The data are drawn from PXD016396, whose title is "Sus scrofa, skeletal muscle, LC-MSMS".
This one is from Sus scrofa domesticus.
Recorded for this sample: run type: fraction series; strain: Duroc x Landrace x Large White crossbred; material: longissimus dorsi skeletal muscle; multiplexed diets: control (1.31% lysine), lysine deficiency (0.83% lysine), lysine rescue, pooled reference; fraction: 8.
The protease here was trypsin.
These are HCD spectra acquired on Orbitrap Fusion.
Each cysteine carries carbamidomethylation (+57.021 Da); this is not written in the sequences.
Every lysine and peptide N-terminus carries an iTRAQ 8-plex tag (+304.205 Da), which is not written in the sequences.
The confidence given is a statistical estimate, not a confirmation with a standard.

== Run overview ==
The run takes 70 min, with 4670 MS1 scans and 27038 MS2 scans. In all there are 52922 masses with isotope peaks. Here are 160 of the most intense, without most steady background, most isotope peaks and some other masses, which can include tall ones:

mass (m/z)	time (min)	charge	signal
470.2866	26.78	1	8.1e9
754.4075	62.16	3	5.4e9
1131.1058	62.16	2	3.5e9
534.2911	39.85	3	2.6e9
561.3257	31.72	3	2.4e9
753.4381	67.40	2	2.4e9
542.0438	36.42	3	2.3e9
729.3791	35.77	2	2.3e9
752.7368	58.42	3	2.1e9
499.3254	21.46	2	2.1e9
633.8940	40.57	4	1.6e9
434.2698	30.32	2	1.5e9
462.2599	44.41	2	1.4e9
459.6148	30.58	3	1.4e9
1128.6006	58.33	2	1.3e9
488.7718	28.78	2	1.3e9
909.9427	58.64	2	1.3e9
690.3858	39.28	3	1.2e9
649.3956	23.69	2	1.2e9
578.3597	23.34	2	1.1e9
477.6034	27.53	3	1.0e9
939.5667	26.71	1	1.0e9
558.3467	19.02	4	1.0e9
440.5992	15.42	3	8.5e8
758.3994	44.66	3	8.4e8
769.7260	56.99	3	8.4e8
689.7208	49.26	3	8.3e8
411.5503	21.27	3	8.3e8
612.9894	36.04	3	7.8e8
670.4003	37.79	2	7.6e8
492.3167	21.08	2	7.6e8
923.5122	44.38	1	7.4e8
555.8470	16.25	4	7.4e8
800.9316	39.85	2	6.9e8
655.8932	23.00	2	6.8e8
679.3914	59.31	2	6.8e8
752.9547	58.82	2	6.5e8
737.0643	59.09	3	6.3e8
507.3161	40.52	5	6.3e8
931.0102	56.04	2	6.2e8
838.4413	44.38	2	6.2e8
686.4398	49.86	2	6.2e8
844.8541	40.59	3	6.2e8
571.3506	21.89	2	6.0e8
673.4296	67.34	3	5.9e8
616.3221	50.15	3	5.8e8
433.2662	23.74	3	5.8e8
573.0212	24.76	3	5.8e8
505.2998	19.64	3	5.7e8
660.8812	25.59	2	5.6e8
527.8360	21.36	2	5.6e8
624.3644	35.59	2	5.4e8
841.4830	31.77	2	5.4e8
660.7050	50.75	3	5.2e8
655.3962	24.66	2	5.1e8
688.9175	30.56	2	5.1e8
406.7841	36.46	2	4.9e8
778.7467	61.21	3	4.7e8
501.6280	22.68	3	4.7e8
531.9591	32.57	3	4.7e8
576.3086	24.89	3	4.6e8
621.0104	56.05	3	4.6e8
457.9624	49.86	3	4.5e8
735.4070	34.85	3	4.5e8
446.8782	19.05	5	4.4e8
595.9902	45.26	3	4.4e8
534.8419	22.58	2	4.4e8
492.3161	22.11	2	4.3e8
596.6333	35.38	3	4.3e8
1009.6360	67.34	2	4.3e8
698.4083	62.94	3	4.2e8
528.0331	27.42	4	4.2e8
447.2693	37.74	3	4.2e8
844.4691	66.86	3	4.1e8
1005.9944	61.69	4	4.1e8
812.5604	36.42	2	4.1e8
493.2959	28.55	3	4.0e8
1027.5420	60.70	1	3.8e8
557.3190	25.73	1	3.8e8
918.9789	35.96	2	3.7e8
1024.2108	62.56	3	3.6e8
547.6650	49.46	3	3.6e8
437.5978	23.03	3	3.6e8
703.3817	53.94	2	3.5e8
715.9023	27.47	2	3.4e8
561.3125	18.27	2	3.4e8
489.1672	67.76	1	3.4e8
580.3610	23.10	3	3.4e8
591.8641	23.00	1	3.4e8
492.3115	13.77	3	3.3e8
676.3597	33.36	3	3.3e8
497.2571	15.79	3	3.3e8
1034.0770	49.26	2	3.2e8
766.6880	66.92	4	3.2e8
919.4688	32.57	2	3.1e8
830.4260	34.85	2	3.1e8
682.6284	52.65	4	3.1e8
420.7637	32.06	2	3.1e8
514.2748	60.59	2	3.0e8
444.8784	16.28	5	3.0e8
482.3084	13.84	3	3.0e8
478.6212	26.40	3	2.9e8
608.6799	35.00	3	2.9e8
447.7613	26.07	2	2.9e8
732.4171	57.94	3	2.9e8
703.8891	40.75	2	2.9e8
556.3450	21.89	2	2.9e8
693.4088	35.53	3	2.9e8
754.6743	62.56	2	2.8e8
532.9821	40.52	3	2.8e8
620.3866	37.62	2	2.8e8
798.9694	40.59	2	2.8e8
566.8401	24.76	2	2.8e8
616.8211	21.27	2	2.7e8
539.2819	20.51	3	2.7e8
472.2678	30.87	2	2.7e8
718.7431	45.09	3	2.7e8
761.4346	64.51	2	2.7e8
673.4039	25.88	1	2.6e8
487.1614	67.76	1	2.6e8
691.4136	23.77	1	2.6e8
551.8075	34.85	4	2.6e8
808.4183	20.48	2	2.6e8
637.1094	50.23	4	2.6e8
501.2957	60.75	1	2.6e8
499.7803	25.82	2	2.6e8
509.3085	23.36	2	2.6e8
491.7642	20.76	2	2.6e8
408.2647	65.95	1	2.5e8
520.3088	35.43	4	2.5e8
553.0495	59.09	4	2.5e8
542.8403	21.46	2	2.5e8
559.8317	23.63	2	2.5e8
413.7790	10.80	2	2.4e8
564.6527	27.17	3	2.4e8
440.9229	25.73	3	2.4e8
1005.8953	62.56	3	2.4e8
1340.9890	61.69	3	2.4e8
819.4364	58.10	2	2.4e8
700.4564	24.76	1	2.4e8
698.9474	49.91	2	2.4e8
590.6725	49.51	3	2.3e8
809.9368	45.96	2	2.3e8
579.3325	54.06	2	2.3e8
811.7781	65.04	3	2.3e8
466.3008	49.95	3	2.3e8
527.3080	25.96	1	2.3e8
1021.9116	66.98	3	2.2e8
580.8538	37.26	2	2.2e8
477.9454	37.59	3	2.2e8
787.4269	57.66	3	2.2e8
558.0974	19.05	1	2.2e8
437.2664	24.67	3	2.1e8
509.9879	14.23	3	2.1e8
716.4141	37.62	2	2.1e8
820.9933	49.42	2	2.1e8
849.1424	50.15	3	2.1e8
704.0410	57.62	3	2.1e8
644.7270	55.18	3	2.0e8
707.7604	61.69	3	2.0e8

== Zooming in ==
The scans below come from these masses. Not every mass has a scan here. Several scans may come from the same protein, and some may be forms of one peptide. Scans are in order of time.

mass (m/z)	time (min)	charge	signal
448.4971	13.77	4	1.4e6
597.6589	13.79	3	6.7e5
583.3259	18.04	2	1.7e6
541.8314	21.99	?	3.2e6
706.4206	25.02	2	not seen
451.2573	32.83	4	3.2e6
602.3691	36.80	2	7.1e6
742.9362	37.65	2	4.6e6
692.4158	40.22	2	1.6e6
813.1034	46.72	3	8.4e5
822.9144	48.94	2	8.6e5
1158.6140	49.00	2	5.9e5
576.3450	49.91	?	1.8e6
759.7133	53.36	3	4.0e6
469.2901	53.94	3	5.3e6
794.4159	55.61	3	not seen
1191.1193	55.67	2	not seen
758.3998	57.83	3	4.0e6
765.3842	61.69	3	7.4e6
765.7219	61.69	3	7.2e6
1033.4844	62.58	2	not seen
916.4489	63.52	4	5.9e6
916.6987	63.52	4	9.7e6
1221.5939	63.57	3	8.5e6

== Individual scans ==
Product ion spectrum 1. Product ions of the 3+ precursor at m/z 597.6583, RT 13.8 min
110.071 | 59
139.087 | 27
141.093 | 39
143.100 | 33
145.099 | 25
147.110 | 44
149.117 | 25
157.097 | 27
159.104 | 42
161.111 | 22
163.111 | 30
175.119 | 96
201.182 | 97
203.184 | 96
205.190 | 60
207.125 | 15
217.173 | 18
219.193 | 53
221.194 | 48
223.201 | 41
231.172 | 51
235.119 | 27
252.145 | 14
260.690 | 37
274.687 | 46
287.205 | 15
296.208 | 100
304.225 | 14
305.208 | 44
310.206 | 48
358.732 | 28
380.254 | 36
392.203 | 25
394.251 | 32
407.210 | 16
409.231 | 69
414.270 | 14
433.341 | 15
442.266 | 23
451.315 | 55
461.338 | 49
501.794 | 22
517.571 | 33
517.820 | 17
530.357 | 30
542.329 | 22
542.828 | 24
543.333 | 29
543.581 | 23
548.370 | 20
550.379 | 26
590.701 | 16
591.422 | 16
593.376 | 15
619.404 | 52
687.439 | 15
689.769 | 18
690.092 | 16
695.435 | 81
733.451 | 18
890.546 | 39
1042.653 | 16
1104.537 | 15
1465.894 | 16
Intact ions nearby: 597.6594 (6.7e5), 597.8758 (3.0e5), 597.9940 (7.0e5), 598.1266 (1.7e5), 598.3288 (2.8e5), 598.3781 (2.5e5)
Putative IDs:
#1 HQENYQHVK [0.90]
What each peak is: 110.071 -> immonium H | 451.315 -> y1 | 305.208 -> intact tag | 550.379 -> y2 | 442.266 -> b1 | 542.329 -> a2 | 407.210 -> b4++ | 1104.537 -> b6 | 687.439 -> y3 | 414.270 -> a1

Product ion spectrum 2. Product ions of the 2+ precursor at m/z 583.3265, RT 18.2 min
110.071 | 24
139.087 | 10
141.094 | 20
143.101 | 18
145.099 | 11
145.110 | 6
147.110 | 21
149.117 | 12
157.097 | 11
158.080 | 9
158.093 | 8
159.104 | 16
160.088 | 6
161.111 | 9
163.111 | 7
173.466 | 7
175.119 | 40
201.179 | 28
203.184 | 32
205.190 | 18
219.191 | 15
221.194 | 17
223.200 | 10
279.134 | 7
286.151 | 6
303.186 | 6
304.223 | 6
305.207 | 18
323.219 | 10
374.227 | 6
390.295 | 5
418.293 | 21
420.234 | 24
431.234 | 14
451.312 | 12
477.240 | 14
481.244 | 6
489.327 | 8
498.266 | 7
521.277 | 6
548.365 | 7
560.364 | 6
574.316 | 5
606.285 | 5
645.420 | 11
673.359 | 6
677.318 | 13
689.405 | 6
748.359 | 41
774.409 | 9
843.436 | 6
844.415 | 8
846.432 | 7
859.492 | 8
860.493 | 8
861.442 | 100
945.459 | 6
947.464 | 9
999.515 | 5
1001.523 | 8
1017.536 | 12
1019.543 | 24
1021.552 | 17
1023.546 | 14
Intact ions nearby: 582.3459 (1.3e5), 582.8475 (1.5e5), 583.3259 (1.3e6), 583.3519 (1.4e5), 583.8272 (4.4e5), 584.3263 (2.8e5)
Putative IDs:
#1 IAAEQSSR [0.95]
What each peak is: 748.359 -> y7 | 175.119 -> y1 | 418.293 -> b1 | 477.240 -> y4 | 677.318 -> y6 | 158.093 -> y1-NH3 | 489.327 -> b2 | 689.405 -> b4 | 560.364 -> b3 | 606.285 -> y5 | 390.295 -> a1 | 574.316 -> prec-H2O++

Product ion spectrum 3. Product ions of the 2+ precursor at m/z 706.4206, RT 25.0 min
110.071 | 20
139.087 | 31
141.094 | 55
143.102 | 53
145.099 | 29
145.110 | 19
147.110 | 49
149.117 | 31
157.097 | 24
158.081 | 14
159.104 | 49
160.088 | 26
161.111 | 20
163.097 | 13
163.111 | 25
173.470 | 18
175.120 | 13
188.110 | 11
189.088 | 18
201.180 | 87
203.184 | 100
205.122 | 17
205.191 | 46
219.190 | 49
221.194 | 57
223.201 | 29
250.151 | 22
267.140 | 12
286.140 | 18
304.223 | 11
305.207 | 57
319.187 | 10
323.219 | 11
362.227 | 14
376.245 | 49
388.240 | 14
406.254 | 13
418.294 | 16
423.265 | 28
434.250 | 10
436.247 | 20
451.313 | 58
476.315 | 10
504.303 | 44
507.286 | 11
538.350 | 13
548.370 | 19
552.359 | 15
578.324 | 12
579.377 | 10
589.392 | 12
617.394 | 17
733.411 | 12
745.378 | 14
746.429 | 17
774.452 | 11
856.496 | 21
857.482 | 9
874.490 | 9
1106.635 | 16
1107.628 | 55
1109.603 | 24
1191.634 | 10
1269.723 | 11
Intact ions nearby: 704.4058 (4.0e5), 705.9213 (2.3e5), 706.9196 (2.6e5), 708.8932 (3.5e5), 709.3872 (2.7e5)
Putative IDs:
#1 AQLEQSK [0.98]
What each peak is: 451.313 -> y1 | 376.245 -> b1 | 504.303 -> b2 | 856.496 -> b5-H2O | 617.394 -> b3 | 746.429 -> b4 | 538.350 -> y2 | 589.392 -> a3 | 476.315 -> a2 | 857.482 -> b5-NH3 | 874.490 -> b5

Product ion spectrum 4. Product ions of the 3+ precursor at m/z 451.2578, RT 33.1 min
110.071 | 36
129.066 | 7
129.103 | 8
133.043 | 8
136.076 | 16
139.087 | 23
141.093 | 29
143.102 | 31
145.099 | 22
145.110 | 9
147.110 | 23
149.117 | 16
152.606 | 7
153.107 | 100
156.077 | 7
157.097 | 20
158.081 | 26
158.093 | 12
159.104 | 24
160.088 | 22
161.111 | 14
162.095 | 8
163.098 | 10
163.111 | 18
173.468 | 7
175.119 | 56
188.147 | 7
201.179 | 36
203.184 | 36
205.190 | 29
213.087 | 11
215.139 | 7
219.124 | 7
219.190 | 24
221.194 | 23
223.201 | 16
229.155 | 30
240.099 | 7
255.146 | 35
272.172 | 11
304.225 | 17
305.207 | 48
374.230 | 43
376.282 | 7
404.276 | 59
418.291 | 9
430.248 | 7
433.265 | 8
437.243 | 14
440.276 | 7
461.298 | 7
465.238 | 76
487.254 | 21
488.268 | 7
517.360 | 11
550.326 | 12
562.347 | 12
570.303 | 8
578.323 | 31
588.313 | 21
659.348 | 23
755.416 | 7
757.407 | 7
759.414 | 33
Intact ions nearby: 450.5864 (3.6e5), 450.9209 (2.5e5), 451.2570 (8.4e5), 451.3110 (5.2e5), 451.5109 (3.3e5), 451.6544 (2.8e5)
Putative IDs:
#1 CLIATGGTPR picked at isotope +2 [0.99]
What each peak is: 465.238 -> b1 | 175.119 -> y1 | 255.146 -> y2-NH3 | 578.323 -> b2 | 659.348 -> y7 | 487.254 -> y5 | 588.313 -> y6 | 437.243 -> a1 | 158.093 -> y1-NH3 | 550.326 -> a2 | 272.172 -> y2 | 133.043 -> immonium C(cam) | 570.303 -> y6-H2O | 755.416 -> y8-NH3 | 430.248 -> y4

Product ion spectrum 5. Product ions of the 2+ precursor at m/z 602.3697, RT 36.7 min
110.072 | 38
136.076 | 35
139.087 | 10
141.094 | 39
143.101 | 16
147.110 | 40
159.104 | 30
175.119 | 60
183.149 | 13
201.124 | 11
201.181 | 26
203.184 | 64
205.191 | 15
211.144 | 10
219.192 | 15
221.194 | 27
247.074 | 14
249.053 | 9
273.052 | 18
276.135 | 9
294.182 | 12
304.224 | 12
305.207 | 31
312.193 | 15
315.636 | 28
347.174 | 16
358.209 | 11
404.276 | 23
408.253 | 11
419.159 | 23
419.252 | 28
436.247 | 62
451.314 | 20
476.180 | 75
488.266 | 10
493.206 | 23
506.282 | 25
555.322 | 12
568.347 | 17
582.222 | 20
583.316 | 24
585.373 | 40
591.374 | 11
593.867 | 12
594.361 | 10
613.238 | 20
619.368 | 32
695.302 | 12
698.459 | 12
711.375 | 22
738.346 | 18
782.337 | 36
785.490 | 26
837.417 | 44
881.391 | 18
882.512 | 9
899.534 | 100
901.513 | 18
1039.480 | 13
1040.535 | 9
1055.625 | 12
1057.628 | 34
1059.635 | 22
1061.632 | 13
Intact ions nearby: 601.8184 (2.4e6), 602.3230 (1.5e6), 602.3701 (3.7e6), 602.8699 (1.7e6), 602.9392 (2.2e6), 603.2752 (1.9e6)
Putative IDs:
#1 NSLPITVR [0.98]
What each peak is: 175.119 -> y1 | 585.373 -> y5 | 619.368 -> b3 | 419.252 -> b1 | 785.490 -> y7 | 506.282 -> b2 | 568.347 -> y5-NH3 | 698.459 -> y6 | 593.867 -> prec-NH3++ | 358.209 -> y3-NH3 | 591.374 -> a3

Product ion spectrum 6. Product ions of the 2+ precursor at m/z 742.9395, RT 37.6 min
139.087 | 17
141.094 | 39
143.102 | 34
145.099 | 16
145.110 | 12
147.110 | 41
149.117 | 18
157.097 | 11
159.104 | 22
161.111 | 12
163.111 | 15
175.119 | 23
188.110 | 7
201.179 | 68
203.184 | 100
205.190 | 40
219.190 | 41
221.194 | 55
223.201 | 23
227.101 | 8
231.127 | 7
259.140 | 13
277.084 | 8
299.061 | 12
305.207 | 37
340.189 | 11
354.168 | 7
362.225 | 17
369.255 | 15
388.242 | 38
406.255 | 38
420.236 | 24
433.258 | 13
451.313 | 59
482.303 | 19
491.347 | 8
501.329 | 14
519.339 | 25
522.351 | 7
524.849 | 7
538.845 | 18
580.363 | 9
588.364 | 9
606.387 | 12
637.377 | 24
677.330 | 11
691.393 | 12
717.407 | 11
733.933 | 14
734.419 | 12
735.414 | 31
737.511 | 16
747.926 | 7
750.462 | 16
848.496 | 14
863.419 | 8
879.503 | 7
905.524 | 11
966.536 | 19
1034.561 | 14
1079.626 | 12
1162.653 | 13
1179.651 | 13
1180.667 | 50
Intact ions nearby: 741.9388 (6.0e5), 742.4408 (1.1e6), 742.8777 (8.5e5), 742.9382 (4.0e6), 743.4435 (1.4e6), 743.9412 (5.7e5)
Putative IDs:
#1 TISELGEK [0.99]
What each peak is: 451.313 -> y1 | 406.255 -> b1 | 735.414 -> b4 | 519.339 -> b2 | 637.377 -> y3 | 966.536 -> y6 | 750.462 -> y4 | 733.933 -> prec-H2O++ | 1034.561 -> b7 | 501.329 -> b2-H2O | 848.496 -> b5 | 1079.626 -> y7 | 734.419 -> prec-NH3++ | 717.407 -> b4-H2O | 905.524 -> b6 | 588.364 -> b3-H2O | 580.363 -> y2 | 491.347 -> a2 | 879.503 -> y5

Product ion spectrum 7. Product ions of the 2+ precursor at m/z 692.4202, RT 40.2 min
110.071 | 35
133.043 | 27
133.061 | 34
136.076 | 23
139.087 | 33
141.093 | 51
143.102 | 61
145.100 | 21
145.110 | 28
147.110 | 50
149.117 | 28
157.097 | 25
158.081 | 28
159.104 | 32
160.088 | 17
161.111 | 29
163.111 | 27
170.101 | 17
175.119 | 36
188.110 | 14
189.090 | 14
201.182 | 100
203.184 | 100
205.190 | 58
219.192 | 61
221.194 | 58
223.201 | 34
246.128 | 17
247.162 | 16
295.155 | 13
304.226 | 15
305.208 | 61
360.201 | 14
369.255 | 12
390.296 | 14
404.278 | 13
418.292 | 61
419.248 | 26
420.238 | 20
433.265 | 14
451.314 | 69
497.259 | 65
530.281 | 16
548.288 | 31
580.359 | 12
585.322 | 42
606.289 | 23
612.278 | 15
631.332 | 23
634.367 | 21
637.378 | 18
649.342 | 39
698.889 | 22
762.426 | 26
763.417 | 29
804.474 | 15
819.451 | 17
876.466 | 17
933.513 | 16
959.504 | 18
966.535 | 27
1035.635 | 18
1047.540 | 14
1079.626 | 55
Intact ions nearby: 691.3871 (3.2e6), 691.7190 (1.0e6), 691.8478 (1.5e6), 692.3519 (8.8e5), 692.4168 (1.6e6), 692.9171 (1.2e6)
Putative IDs:
#1 ISELGEK [0.35]
#2 LSVEAEK [0.30]
#3 ISEIGEK [0.05]
#4 anything else [0.30]
What each peak is (top candidate): 451.314 -> y1 | 418.292 -> b1 | 966.535 -> y6 | 634.367 -> b3 | 637.378 -> y3 | 933.513 -> b6 | 804.474 -> b5 | 390.296 -> a1 | 580.359 -> y2

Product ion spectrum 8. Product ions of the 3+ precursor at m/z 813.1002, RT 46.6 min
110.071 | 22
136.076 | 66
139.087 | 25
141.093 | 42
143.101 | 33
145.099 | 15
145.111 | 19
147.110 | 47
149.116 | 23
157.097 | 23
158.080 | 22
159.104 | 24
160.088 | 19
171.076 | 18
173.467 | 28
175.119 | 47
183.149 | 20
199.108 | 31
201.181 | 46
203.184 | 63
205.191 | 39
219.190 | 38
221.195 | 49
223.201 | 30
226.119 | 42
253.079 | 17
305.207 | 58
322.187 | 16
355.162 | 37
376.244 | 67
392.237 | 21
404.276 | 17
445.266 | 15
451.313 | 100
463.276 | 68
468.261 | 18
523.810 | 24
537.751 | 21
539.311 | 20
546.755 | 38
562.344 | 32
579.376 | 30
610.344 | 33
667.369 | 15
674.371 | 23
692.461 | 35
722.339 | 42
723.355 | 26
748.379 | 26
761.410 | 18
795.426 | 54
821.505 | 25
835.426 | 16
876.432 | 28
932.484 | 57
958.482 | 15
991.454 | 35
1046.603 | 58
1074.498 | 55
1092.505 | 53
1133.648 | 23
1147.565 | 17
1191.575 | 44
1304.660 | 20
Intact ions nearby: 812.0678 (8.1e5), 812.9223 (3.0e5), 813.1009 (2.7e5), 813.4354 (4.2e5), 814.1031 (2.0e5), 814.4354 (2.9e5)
Putative IDs:
#1 ASPNSDDTVLSPQELQK [0.99]
What each peak is: 451.313 -> y1 | 463.276 -> b2 | 376.244 -> b1 | 1046.603 -> y6 | 1074.498 -> b8-H2O | 1092.505 -> b8 | 1191.575 -> b9 | 355.162 -> PQE internal | 692.461 -> y3 | 991.454 -> b7 | 562.344 -> y2-NH3 | 579.376 -> y2 | 876.432 -> b6 | 821.505 -> y4 | 523.810 -> y6++ | 674.371 -> b4 | 1133.648 -> y7 | 1304.660 -> b10 | 761.410 -> b5 | 445.266 -> b2-H2O

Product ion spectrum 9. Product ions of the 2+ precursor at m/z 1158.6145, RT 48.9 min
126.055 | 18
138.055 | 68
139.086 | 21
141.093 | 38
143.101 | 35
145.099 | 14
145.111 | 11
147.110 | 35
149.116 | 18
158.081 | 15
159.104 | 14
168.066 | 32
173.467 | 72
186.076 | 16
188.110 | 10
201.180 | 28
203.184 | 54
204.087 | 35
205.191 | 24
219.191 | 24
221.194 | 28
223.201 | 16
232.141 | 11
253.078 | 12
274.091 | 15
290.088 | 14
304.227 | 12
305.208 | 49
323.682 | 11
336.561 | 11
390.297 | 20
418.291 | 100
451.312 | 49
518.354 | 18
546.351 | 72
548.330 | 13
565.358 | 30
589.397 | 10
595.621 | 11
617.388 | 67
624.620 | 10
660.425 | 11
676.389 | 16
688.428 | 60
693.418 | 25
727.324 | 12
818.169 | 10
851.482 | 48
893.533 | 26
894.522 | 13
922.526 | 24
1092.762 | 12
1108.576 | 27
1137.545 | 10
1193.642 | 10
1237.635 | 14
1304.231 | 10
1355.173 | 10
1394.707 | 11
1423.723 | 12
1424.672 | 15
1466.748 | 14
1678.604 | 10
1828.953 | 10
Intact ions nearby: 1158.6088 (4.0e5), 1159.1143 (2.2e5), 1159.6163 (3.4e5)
Putative IDs:
#1 LQAAYAGEEADSIQNK [0.99]
What each peak is: 418.291 -> b1 | 546.351 -> b2 | 617.388 -> b3 | 688.428 -> b4 | 451.312 -> y1 | 851.482 -> b5 | 565.358 -> y2 | 1108.576 -> b8 | 893.533 -> y5 | 693.418 -> y3 | 922.526 -> b6 | 390.297 -> a1 | 518.354 -> a2 | 676.389 -> y3-NH3 | 1237.635 -> b9 | 548.330 -> y2-NH3 | 1394.707 -> y10 | 589.397 -> a3

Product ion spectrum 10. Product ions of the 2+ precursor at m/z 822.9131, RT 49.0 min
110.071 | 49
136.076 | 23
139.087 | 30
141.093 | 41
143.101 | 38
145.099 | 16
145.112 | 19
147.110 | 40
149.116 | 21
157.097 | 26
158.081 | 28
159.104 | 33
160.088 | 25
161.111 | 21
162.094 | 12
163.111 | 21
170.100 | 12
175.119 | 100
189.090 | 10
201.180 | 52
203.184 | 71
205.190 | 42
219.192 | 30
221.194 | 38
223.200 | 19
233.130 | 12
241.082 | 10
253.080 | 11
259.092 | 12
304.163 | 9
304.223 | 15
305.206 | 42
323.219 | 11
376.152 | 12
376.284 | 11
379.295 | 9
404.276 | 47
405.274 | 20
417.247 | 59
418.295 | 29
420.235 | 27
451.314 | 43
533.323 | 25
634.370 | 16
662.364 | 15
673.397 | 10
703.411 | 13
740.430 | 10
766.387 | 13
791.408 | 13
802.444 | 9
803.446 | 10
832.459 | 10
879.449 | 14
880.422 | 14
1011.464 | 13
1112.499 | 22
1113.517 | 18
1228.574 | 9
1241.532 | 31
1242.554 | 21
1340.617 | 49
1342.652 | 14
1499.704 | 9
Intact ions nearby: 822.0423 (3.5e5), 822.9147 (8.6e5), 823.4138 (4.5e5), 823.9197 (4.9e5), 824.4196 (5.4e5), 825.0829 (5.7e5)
Putative IDs:
#1 VETMNYADIER [0.99]
What each peak is: 175.119 -> y1 | 417.247 -> y3 | 404.276 -> b1 | 1241.532 -> y10 | 533.323 -> b2 | 136.076 -> immonium Y | 1112.499 -> y9 | 634.370 -> b3 | 879.449 -> b5 | 880.422 -> y7 | 1011.464 -> y8 | 766.387 -> y6 | 376.284 -> a1 | 304.163 -> y2 | 1228.574 -> b8

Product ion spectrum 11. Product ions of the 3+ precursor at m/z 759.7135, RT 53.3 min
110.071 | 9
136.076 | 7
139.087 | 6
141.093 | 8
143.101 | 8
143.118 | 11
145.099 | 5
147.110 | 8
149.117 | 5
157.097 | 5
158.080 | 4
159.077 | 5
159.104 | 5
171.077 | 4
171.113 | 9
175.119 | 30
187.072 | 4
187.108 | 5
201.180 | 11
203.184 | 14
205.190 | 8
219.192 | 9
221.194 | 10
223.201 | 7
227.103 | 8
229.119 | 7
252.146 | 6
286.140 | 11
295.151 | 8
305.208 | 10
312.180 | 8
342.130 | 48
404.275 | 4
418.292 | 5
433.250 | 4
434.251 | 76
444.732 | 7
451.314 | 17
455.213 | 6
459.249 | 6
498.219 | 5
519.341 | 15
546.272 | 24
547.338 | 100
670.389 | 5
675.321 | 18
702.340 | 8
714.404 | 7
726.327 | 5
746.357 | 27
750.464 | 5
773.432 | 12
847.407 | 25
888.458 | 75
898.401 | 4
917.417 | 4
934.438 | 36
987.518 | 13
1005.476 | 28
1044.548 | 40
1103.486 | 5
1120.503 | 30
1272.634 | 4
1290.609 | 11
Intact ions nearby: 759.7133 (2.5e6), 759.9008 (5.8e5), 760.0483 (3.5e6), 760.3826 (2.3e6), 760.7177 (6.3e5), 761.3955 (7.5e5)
Putative IDs:
#1 ELPEDVGLDASTAESFHR [0.99]
What each peak is: 547.338 -> b2 | 434.251 -> b1 | 888.458 -> b5 | 342.130 -> PED internal | 1044.548 -> b7 | 934.438 -> y8 | 175.119 -> y1 | 1120.503 -> y10 | 1005.476 -> y9 | 746.357 -> y6 | 847.407 -> y7 | 546.272 -> y4 | 675.321 -> y5 | 519.341 -> a2 | 987.518 -> b6 | 773.432 -> b4 | 286.140 -> GLD internal | 143.118 -> GL-CO internal | 1290.609 -> y12 | 171.113 -> GL internal | 110.071 -> immonium H | 295.151 -> y2-NH3 | 227.103 -> PE internal | 312.180 -> y2 | 229.119 -> LD internal | 455.213 -> LPED internal | 459.249 -> y3 | 1103.486 -> y10-NH3 | 157.097 -> VG internal | 159.077 -> AS internal | 498.219 -> PEDVG internal | 187.072 -> DA internal | 917.417 -> y8-NH3

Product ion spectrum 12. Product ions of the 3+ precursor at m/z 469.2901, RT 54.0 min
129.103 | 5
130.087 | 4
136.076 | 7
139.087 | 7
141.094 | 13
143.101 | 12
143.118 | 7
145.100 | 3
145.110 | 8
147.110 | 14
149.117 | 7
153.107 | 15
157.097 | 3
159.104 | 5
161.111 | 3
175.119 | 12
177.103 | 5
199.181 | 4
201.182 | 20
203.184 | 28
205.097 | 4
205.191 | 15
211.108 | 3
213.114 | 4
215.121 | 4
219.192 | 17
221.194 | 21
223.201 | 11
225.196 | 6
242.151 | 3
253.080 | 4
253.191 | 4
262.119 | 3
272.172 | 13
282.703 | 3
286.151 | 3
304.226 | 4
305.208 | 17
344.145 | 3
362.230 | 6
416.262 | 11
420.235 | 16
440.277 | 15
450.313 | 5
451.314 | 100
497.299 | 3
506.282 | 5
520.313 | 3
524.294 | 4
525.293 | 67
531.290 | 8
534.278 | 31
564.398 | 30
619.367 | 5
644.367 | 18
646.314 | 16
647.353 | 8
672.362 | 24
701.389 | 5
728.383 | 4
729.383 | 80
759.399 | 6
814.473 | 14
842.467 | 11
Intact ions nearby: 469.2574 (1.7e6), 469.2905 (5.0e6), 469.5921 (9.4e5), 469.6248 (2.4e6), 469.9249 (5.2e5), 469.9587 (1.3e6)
Putative IDs:
#1 YGFGLIK [0.95]
What each peak is: 451.314 -> y1 | 729.383 -> b4 | 525.293 -> b2 | 564.398 -> y2 | 672.362 -> b3 | 644.367 -> a3 | 305.208 -> intact tag | 440.277 -> a1 | 814.473 -> a5 | 842.467 -> b5 | 136.076 -> immonium Y | 701.389 -> a4 | 177.103 -> GF-CO internal | 205.097 -> GF internal | 497.299 -> a2 | 282.703 -> y2++

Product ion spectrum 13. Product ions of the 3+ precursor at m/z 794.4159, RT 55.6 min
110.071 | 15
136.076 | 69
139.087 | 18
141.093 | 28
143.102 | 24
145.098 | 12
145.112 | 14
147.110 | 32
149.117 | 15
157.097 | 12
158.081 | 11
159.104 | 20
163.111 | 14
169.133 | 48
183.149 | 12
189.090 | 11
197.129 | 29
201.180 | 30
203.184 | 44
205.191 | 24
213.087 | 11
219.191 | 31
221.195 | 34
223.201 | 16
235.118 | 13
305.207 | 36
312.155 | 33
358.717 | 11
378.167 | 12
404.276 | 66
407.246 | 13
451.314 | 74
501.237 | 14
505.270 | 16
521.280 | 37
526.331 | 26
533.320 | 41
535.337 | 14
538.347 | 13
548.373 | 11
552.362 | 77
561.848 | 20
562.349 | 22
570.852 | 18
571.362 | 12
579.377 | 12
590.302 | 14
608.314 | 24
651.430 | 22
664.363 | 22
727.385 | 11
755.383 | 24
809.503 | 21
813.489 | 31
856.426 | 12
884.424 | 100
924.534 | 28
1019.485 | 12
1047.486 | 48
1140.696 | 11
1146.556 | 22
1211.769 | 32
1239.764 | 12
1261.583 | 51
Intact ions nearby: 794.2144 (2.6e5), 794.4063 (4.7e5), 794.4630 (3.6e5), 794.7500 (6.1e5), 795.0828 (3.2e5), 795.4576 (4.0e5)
Putative IDs:
#1 TDSFEYVDPVDGTVTK [0.99]
What each peak is: 884.424 -> b5 | 552.362 -> y2 | 451.314 -> y1 | 136.076 -> immonium Y | 1261.583 -> b8 | 1047.486 -> b6 | 521.280 -> b2 | 312.155 -> VDP internal | 924.534 -> y6 | 608.314 -> b3 | 755.383 -> b4 | 1146.556 -> b7 | 651.430 -> y3 | 809.503 -> y5 | 535.337 -> y2-NH3 | 590.302 -> b3-H2O | 856.426 -> a5 | 1019.485 -> a6 | 727.385 -> a4

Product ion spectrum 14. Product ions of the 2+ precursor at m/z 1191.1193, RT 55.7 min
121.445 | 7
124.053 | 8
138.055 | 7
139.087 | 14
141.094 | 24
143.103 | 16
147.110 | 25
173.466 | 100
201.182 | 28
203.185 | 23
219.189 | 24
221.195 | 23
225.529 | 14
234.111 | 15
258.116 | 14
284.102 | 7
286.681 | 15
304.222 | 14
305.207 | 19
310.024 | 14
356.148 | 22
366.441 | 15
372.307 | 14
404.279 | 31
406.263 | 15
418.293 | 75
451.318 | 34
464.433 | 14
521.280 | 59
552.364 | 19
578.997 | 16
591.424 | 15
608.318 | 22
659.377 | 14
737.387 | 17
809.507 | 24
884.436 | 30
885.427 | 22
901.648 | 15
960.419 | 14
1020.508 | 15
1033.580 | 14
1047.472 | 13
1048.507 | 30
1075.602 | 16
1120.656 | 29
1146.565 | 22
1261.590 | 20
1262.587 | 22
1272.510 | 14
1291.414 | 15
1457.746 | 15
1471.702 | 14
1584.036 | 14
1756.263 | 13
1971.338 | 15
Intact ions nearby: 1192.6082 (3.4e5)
Same neutral mass as scan 13, in a different charge state and at about the same time. Shared peaks include that scan's b2, b3, b5, b7, b8, y1, y2 and y5.
Putative IDs:
#1 TDSFEYVDPVDGTVTK [0.99]
What each peak is: 521.280 -> b2 | 451.318 -> y1 | 884.436 -> b5 | 1120.656 -> y8 | 809.507 -> y5 | 1146.565 -> b7 | 608.318 -> b3 | 1262.587 -> b8 M+1 | 1261.590 -> b8 | 552.364 -> y2 | 737.387 -> b4-H2O | 406.263 -> b1 | 659.377 -> y10-NH3++

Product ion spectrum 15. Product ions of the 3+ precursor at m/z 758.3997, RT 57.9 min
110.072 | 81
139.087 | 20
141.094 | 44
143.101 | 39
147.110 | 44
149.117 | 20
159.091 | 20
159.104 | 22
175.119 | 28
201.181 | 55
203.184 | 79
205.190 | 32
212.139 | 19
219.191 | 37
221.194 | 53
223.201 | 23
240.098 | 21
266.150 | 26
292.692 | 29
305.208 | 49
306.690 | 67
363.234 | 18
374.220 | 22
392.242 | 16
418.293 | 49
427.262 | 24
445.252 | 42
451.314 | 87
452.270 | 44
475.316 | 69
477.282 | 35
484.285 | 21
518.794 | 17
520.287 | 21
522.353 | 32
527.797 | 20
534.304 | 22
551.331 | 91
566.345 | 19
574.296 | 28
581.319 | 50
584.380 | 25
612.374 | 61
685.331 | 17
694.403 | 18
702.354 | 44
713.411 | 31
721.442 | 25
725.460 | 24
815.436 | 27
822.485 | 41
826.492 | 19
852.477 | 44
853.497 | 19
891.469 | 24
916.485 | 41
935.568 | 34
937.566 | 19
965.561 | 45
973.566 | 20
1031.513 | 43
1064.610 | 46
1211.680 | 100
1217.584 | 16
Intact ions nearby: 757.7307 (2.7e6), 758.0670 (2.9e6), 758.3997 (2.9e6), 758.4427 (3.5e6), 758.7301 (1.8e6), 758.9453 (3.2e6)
Putative IDs:
#1 LGHLQNSWDTLQEAAAGR picked at isotope +2 [0.99]
What each peak is: 110.072 -> immonium H | 475.316 -> b2 | 306.690 -> b3++ | 612.374 -> b3 | 418.293 -> b1 | 702.354 -> y7 | 1031.513 -> y10 | 445.252 -> y5 | 916.485 -> y9 | 175.119 -> y1 | 574.296 -> y6 | 815.436 -> y8 | 584.380 -> a3 | 725.460 -> b4 | 427.262 -> b5++ | 374.220 -> y4 | 484.285 -> b6++ | 527.797 -> b7++ | 159.091 -> immonium W | 363.234 -> b4++ | 518.794 -> b7-H2O++ | 685.331 -> y7-NH3 | 1217.584 -> y11

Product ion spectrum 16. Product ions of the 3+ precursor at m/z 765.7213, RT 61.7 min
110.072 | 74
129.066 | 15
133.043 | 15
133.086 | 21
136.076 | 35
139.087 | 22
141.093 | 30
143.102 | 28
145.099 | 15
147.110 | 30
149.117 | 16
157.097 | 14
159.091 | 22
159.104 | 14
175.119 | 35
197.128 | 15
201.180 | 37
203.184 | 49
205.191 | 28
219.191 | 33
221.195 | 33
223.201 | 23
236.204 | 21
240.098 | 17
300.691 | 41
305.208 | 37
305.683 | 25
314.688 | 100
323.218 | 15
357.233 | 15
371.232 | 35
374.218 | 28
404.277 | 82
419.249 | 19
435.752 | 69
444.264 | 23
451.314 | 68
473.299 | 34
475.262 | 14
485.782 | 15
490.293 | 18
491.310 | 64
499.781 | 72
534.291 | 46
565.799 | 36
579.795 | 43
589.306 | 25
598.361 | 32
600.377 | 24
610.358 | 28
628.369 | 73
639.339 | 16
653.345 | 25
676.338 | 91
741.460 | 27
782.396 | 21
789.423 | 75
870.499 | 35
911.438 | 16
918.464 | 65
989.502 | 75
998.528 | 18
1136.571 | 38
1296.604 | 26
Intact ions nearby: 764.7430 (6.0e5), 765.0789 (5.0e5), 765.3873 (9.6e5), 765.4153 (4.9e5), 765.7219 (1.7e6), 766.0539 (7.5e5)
Putative IDs:
#1 VSHLEQCFAELSNTAAGR picked at isotope +1 [0.99]
What each peak is: 314.688 -> b3++ | 676.338 -> y7 | 404.277 -> b1 | 989.502 -> y10 | 789.423 -> y8 | 110.072 -> immonium H | 628.369 -> b3 | 499.781 -> b6++ | 435.752 -> b5++ | 918.464 -> y9 | 491.310 -> b2 | 579.795 -> b7++ | 1136.571 -> y11 | 175.119 -> y1 | 371.232 -> b4++ | 870.499 -> b5 | 473.299 -> b2-H2O | 610.358 -> b3-H2O | 374.218 -> y4 | 741.460 -> b4 | 1296.604 -> y12 | 589.306 -> y6 | 305.683 -> b3-H2O++ | 600.377 -> a3 | 129.066 -> AG internal | 133.043 -> immonium C(cam) | 475.262 -> y5

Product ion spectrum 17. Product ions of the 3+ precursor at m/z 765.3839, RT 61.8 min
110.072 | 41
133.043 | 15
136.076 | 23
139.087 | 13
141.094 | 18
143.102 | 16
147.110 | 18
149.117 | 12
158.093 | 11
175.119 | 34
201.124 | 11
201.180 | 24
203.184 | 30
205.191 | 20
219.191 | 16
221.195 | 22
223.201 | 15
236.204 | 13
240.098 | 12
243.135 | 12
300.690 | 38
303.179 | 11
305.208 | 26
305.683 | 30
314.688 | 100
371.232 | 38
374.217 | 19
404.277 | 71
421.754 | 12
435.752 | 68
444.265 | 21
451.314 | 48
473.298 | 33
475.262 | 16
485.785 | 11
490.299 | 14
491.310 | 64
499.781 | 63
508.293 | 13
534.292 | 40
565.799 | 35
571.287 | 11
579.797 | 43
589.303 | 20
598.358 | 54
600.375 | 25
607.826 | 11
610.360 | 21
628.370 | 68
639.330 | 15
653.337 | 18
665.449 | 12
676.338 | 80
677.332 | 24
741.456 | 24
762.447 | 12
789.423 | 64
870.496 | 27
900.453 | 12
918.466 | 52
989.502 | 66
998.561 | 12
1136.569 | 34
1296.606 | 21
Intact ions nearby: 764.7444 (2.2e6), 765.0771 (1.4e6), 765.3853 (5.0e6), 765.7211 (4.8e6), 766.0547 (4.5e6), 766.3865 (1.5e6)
Putative IDs:
#1 VSHLEQCFAELSNTAAGR [0.99]
What each peak is: 314.688 -> b3++ | 676.338 -> y7 | 404.277 -> b1 | 435.752 -> b5++ | 628.370 -> b3 | 989.502 -> y10 | 789.423 -> y8 | 491.310 -> b2 | 499.781 -> b6++ | 918.466 -> y9 | 579.797 -> b7++ | 110.072 -> immonium H | 371.232 -> b4++ | 1136.569 -> y11 | 175.119 -> y1 | 473.298 -> b2-H2O | 305.683 -> b3-H2O++ | 870.496 -> b5 | 600.375 -> a3 | 741.456 -> b4 | 1296.606 -> y12 | 610.360 -> b3-H2O | 589.303 -> y6 | 374.217 -> y4 | 653.337 -> b8++ | 475.262 -> y5 | 133.043 -> immonium C(cam) | 900.453 -> y9-H2O | 998.561 -> b6 | 243.135 -> LE internal | 303.179 -> y3 | 158.093 -> y1-NH3 | 571.287 -> y6-H2O | 201.124 -> LS internal

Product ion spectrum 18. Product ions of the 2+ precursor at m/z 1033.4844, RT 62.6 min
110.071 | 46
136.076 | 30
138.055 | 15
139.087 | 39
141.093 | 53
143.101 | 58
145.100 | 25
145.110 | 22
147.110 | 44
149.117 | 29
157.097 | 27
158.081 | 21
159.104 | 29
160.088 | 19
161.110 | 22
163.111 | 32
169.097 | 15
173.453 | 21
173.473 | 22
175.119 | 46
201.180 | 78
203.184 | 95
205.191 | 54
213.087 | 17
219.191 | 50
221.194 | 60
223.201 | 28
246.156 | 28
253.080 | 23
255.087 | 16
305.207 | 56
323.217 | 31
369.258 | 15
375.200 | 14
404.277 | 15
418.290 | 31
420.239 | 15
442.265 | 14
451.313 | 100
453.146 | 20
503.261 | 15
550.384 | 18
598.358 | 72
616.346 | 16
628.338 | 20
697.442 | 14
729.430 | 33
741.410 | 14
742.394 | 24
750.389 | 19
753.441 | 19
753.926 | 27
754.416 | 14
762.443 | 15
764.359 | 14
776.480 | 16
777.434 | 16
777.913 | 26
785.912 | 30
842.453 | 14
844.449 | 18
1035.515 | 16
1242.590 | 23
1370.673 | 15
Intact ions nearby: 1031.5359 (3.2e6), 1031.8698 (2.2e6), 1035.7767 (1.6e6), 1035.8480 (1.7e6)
Putative IDs: not identified

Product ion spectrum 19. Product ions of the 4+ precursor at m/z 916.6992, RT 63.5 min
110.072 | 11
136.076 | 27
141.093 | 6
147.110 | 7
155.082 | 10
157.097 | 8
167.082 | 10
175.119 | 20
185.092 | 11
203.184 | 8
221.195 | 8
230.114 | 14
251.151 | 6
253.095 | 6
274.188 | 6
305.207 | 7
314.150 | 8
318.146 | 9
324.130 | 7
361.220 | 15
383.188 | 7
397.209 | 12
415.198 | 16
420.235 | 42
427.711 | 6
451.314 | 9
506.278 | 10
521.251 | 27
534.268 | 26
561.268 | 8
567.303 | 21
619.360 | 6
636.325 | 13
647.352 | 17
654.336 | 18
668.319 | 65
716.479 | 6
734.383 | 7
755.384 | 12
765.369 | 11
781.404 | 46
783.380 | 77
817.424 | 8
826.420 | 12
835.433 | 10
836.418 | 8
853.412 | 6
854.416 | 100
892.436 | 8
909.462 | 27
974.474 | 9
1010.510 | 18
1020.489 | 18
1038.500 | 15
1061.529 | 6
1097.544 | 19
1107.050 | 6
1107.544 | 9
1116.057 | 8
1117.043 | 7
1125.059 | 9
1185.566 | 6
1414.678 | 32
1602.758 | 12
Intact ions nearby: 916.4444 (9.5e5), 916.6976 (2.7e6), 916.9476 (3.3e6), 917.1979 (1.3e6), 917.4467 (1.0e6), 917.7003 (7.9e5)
Putative IDs:
#1 DFSEAPSFTQPLADHISTPGYSTQLFCSVR picked at isotope +1 [0.99]
What each peak is: 854.416 -> b5 | 783.380 -> b4 | 668.319 -> y5 | 781.404 -> y6 | 420.235 -> b1 | 1414.678 -> b10 | 521.251 -> y4 | 136.076 -> immonium Y | 909.462 -> y7 | 534.268 -> PLADH internal | 567.303 -> b2 | 175.119 -> y1 | 1097.544 -> y9 | 1020.489 -> b7-H2O | 654.336 -> b3 | 1010.510 -> y8 | 647.352 -> PLADHI internal | 1038.500 -> b7 | 361.220 -> y3 | 230.114 -> TQ internal | 636.325 -> b3-H2O | 1602.758 -> y14 | 397.209 -> PLAD internal | 826.420 -> a5 | 755.384 -> a4 | 765.369 -> b4-H2O | 110.072 -> immonium H | 185.092 -> PS internal | 155.082 -> PG internal | 167.082 -> PS-H2O internal | 318.146 -> PGY internal | 1125.059 -> b18++ | 974.474 -> b15++ | 836.418 -> b5-H2O | 561.268 -> PSFTQ internal | 1116.057 -> b18-H2O++ | 892.436 -> y7-NH3 | 157.097 -> PS-CO internal | 324.130 -> ADH internal | 1185.566 -> b8 | 274.188 -> y2 | 251.151 -> HI internal | 253.095 -> DH internal

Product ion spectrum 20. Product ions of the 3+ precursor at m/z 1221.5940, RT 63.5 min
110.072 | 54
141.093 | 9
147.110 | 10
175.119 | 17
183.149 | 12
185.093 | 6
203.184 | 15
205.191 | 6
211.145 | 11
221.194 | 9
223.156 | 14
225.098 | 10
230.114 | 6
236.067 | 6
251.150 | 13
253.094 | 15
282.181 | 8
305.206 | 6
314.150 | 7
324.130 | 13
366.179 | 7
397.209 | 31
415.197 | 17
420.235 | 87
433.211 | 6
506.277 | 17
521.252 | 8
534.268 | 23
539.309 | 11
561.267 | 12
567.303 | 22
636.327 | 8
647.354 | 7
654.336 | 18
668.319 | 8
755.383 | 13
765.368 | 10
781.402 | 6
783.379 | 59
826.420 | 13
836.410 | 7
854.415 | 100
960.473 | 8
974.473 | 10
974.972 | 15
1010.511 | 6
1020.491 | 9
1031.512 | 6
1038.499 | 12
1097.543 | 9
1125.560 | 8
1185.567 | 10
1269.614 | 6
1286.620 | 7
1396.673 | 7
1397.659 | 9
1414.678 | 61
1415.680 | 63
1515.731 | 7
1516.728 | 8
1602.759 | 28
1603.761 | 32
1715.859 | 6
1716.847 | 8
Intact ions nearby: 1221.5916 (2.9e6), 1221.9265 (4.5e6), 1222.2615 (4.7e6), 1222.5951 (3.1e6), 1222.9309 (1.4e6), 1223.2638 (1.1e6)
Putative IDs:
#1 DFSEAPSFTQPLADHISTPGYSTQLFCSVR [0.99]
What each peak is: 854.415 -> b5 | 420.235 -> b1 | 1415.680 -> b10 M+1 | 1414.678 -> b10 | 783.379 -> b4 | 110.072 -> immonium H | 1603.761 -> y14 M+1 | 397.209 -> PLAD internal | 1602.759 -> y14 | 534.268 -> PLADH internal | 567.303 -> b2 | 654.336 -> b3 | 175.119 -> y1 | 253.094 -> DH internal | 974.972 -> b15++ M+1 | 223.156 -> HI-CO internal | 251.150 -> HI internal | 826.420 -> a5 | 324.130 -> ADH internal | 755.383 -> a4 | 1038.499 -> b7 | 183.149 -> PL-CO internal | 561.267 -> PSFTQ internal | 539.309 -> a2 | 211.145 -> PL internal | 765.368 -> b4-H2O | 974.473 -> b15++ | 225.098 -> DH-CO internal | 1185.567 -> b8 | 1020.491 -> b7-H2O | 1097.543 -> y9 | 1397.659 -> b10-NH3 | 1516.728 -> y13 M+1 | 282.181 -> PLA internal | 521.252 -> y4 | 636.327 -> b3-H2O | 668.319 -> y5 | 647.354 -> PLADHI internal | 836.410 -> b5-H2O | 1286.620 -> b9 | 1515.731 -> y13 | 1396.673 -> b10-H2O | 366.179 -> DHI internal | 1715.859 -> y15 | 230.114 -> TQ internal | 433.211 -> PSFT internal | 1010.511 -> y8 | 781.402 -> y6 | 185.093 -> PS internal

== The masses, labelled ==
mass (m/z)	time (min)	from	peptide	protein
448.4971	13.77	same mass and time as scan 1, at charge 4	HQENYQHVK	SPTB
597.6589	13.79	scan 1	HQENYQHVK	SPTB
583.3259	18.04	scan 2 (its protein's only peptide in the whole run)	IAAEQSSR	Dolichyl-diphosphooligosaccharide--protein glycosyltransferase subunit 2 (A0A480SN74) (rests on one peptide)
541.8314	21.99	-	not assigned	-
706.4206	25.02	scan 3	AQLEQSK	SPTB
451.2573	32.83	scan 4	CLIATGGTPR picked at isotope +2	AIFM1
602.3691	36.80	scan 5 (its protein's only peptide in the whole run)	NSLPITVR	C3 (rests on one peptide)
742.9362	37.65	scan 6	TISELGEK	DLST
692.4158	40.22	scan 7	ISELGEK (only a guess)	DLST, if the peptide is right
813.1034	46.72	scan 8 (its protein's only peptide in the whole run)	ASPNSDDTVLSPQELQK	ARMCX3 (rests on one peptide)
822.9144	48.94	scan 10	VETMNYADIER	DLST
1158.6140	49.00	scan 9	LQAAYAGEEADSIQNK	SPTB
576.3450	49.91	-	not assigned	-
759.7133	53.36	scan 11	ELPEDVGLDASTAESFHR	SPTB
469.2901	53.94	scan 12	YGFGLIK	VDAC1
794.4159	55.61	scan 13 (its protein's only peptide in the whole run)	TDSFEYVDPVDGTVTK	Phosphoglucomutase 5 (A0A8D1KPQ3) (rests on one peptide)
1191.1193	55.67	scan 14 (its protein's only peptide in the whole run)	TDSFEYVDPVDGTVTK	Phosphoglucomutase 5 (A0A8D1KPQ3) (rests on one peptide)
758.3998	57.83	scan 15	LGHLQNSWDTLQEAAAGR picked at isotope +2	SPTB
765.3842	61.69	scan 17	VSHLEQCFAELSNTAAGR	SPTB
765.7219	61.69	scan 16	VSHLEQCFAELSNTAAGR picked at isotope +1	SPTB
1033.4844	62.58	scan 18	not assigned	-
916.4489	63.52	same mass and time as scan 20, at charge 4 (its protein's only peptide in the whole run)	DFSEAPSFTQPLADHISTPGYSTQLFCSVR	Myosin-binding protein H (A0A8D1W4V3) (rests on one peptide)
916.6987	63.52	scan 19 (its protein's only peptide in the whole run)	DFSEAPSFTQPLADHISTPGYSTQLFCSVR picked at isotope +1	Myosin-binding protein H (A0A8D1W4V3) (rests on one peptide)
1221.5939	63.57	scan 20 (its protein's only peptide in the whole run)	DFSEAPSFTQPLADHISTPGYSTQLFCSVR	Myosin-binding protein H (A0A8D1W4V3) (rests on one peptide)

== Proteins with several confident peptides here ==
- Scans 1, 3, 9, 11, 15, 16 and 17: 6 peptides of Spectrin beta chain (SPTB, A0A4X1UEV8). These scans cover residues 706-723, 725-731, 1217-1225, 1663-1680, 1923-1940 and 1966-1981 of its 2434 residues.
- Scans 6 and 10: 2 peptides of Dihydrolipoyllysine-residue succinyltransferase component of 2-oxoglutarate dehydrogenase complex, mitochondrial (DLST, Q9N0F1). These scans cover residues 337-355 of its 455 residues. Scan 7 may belong here too.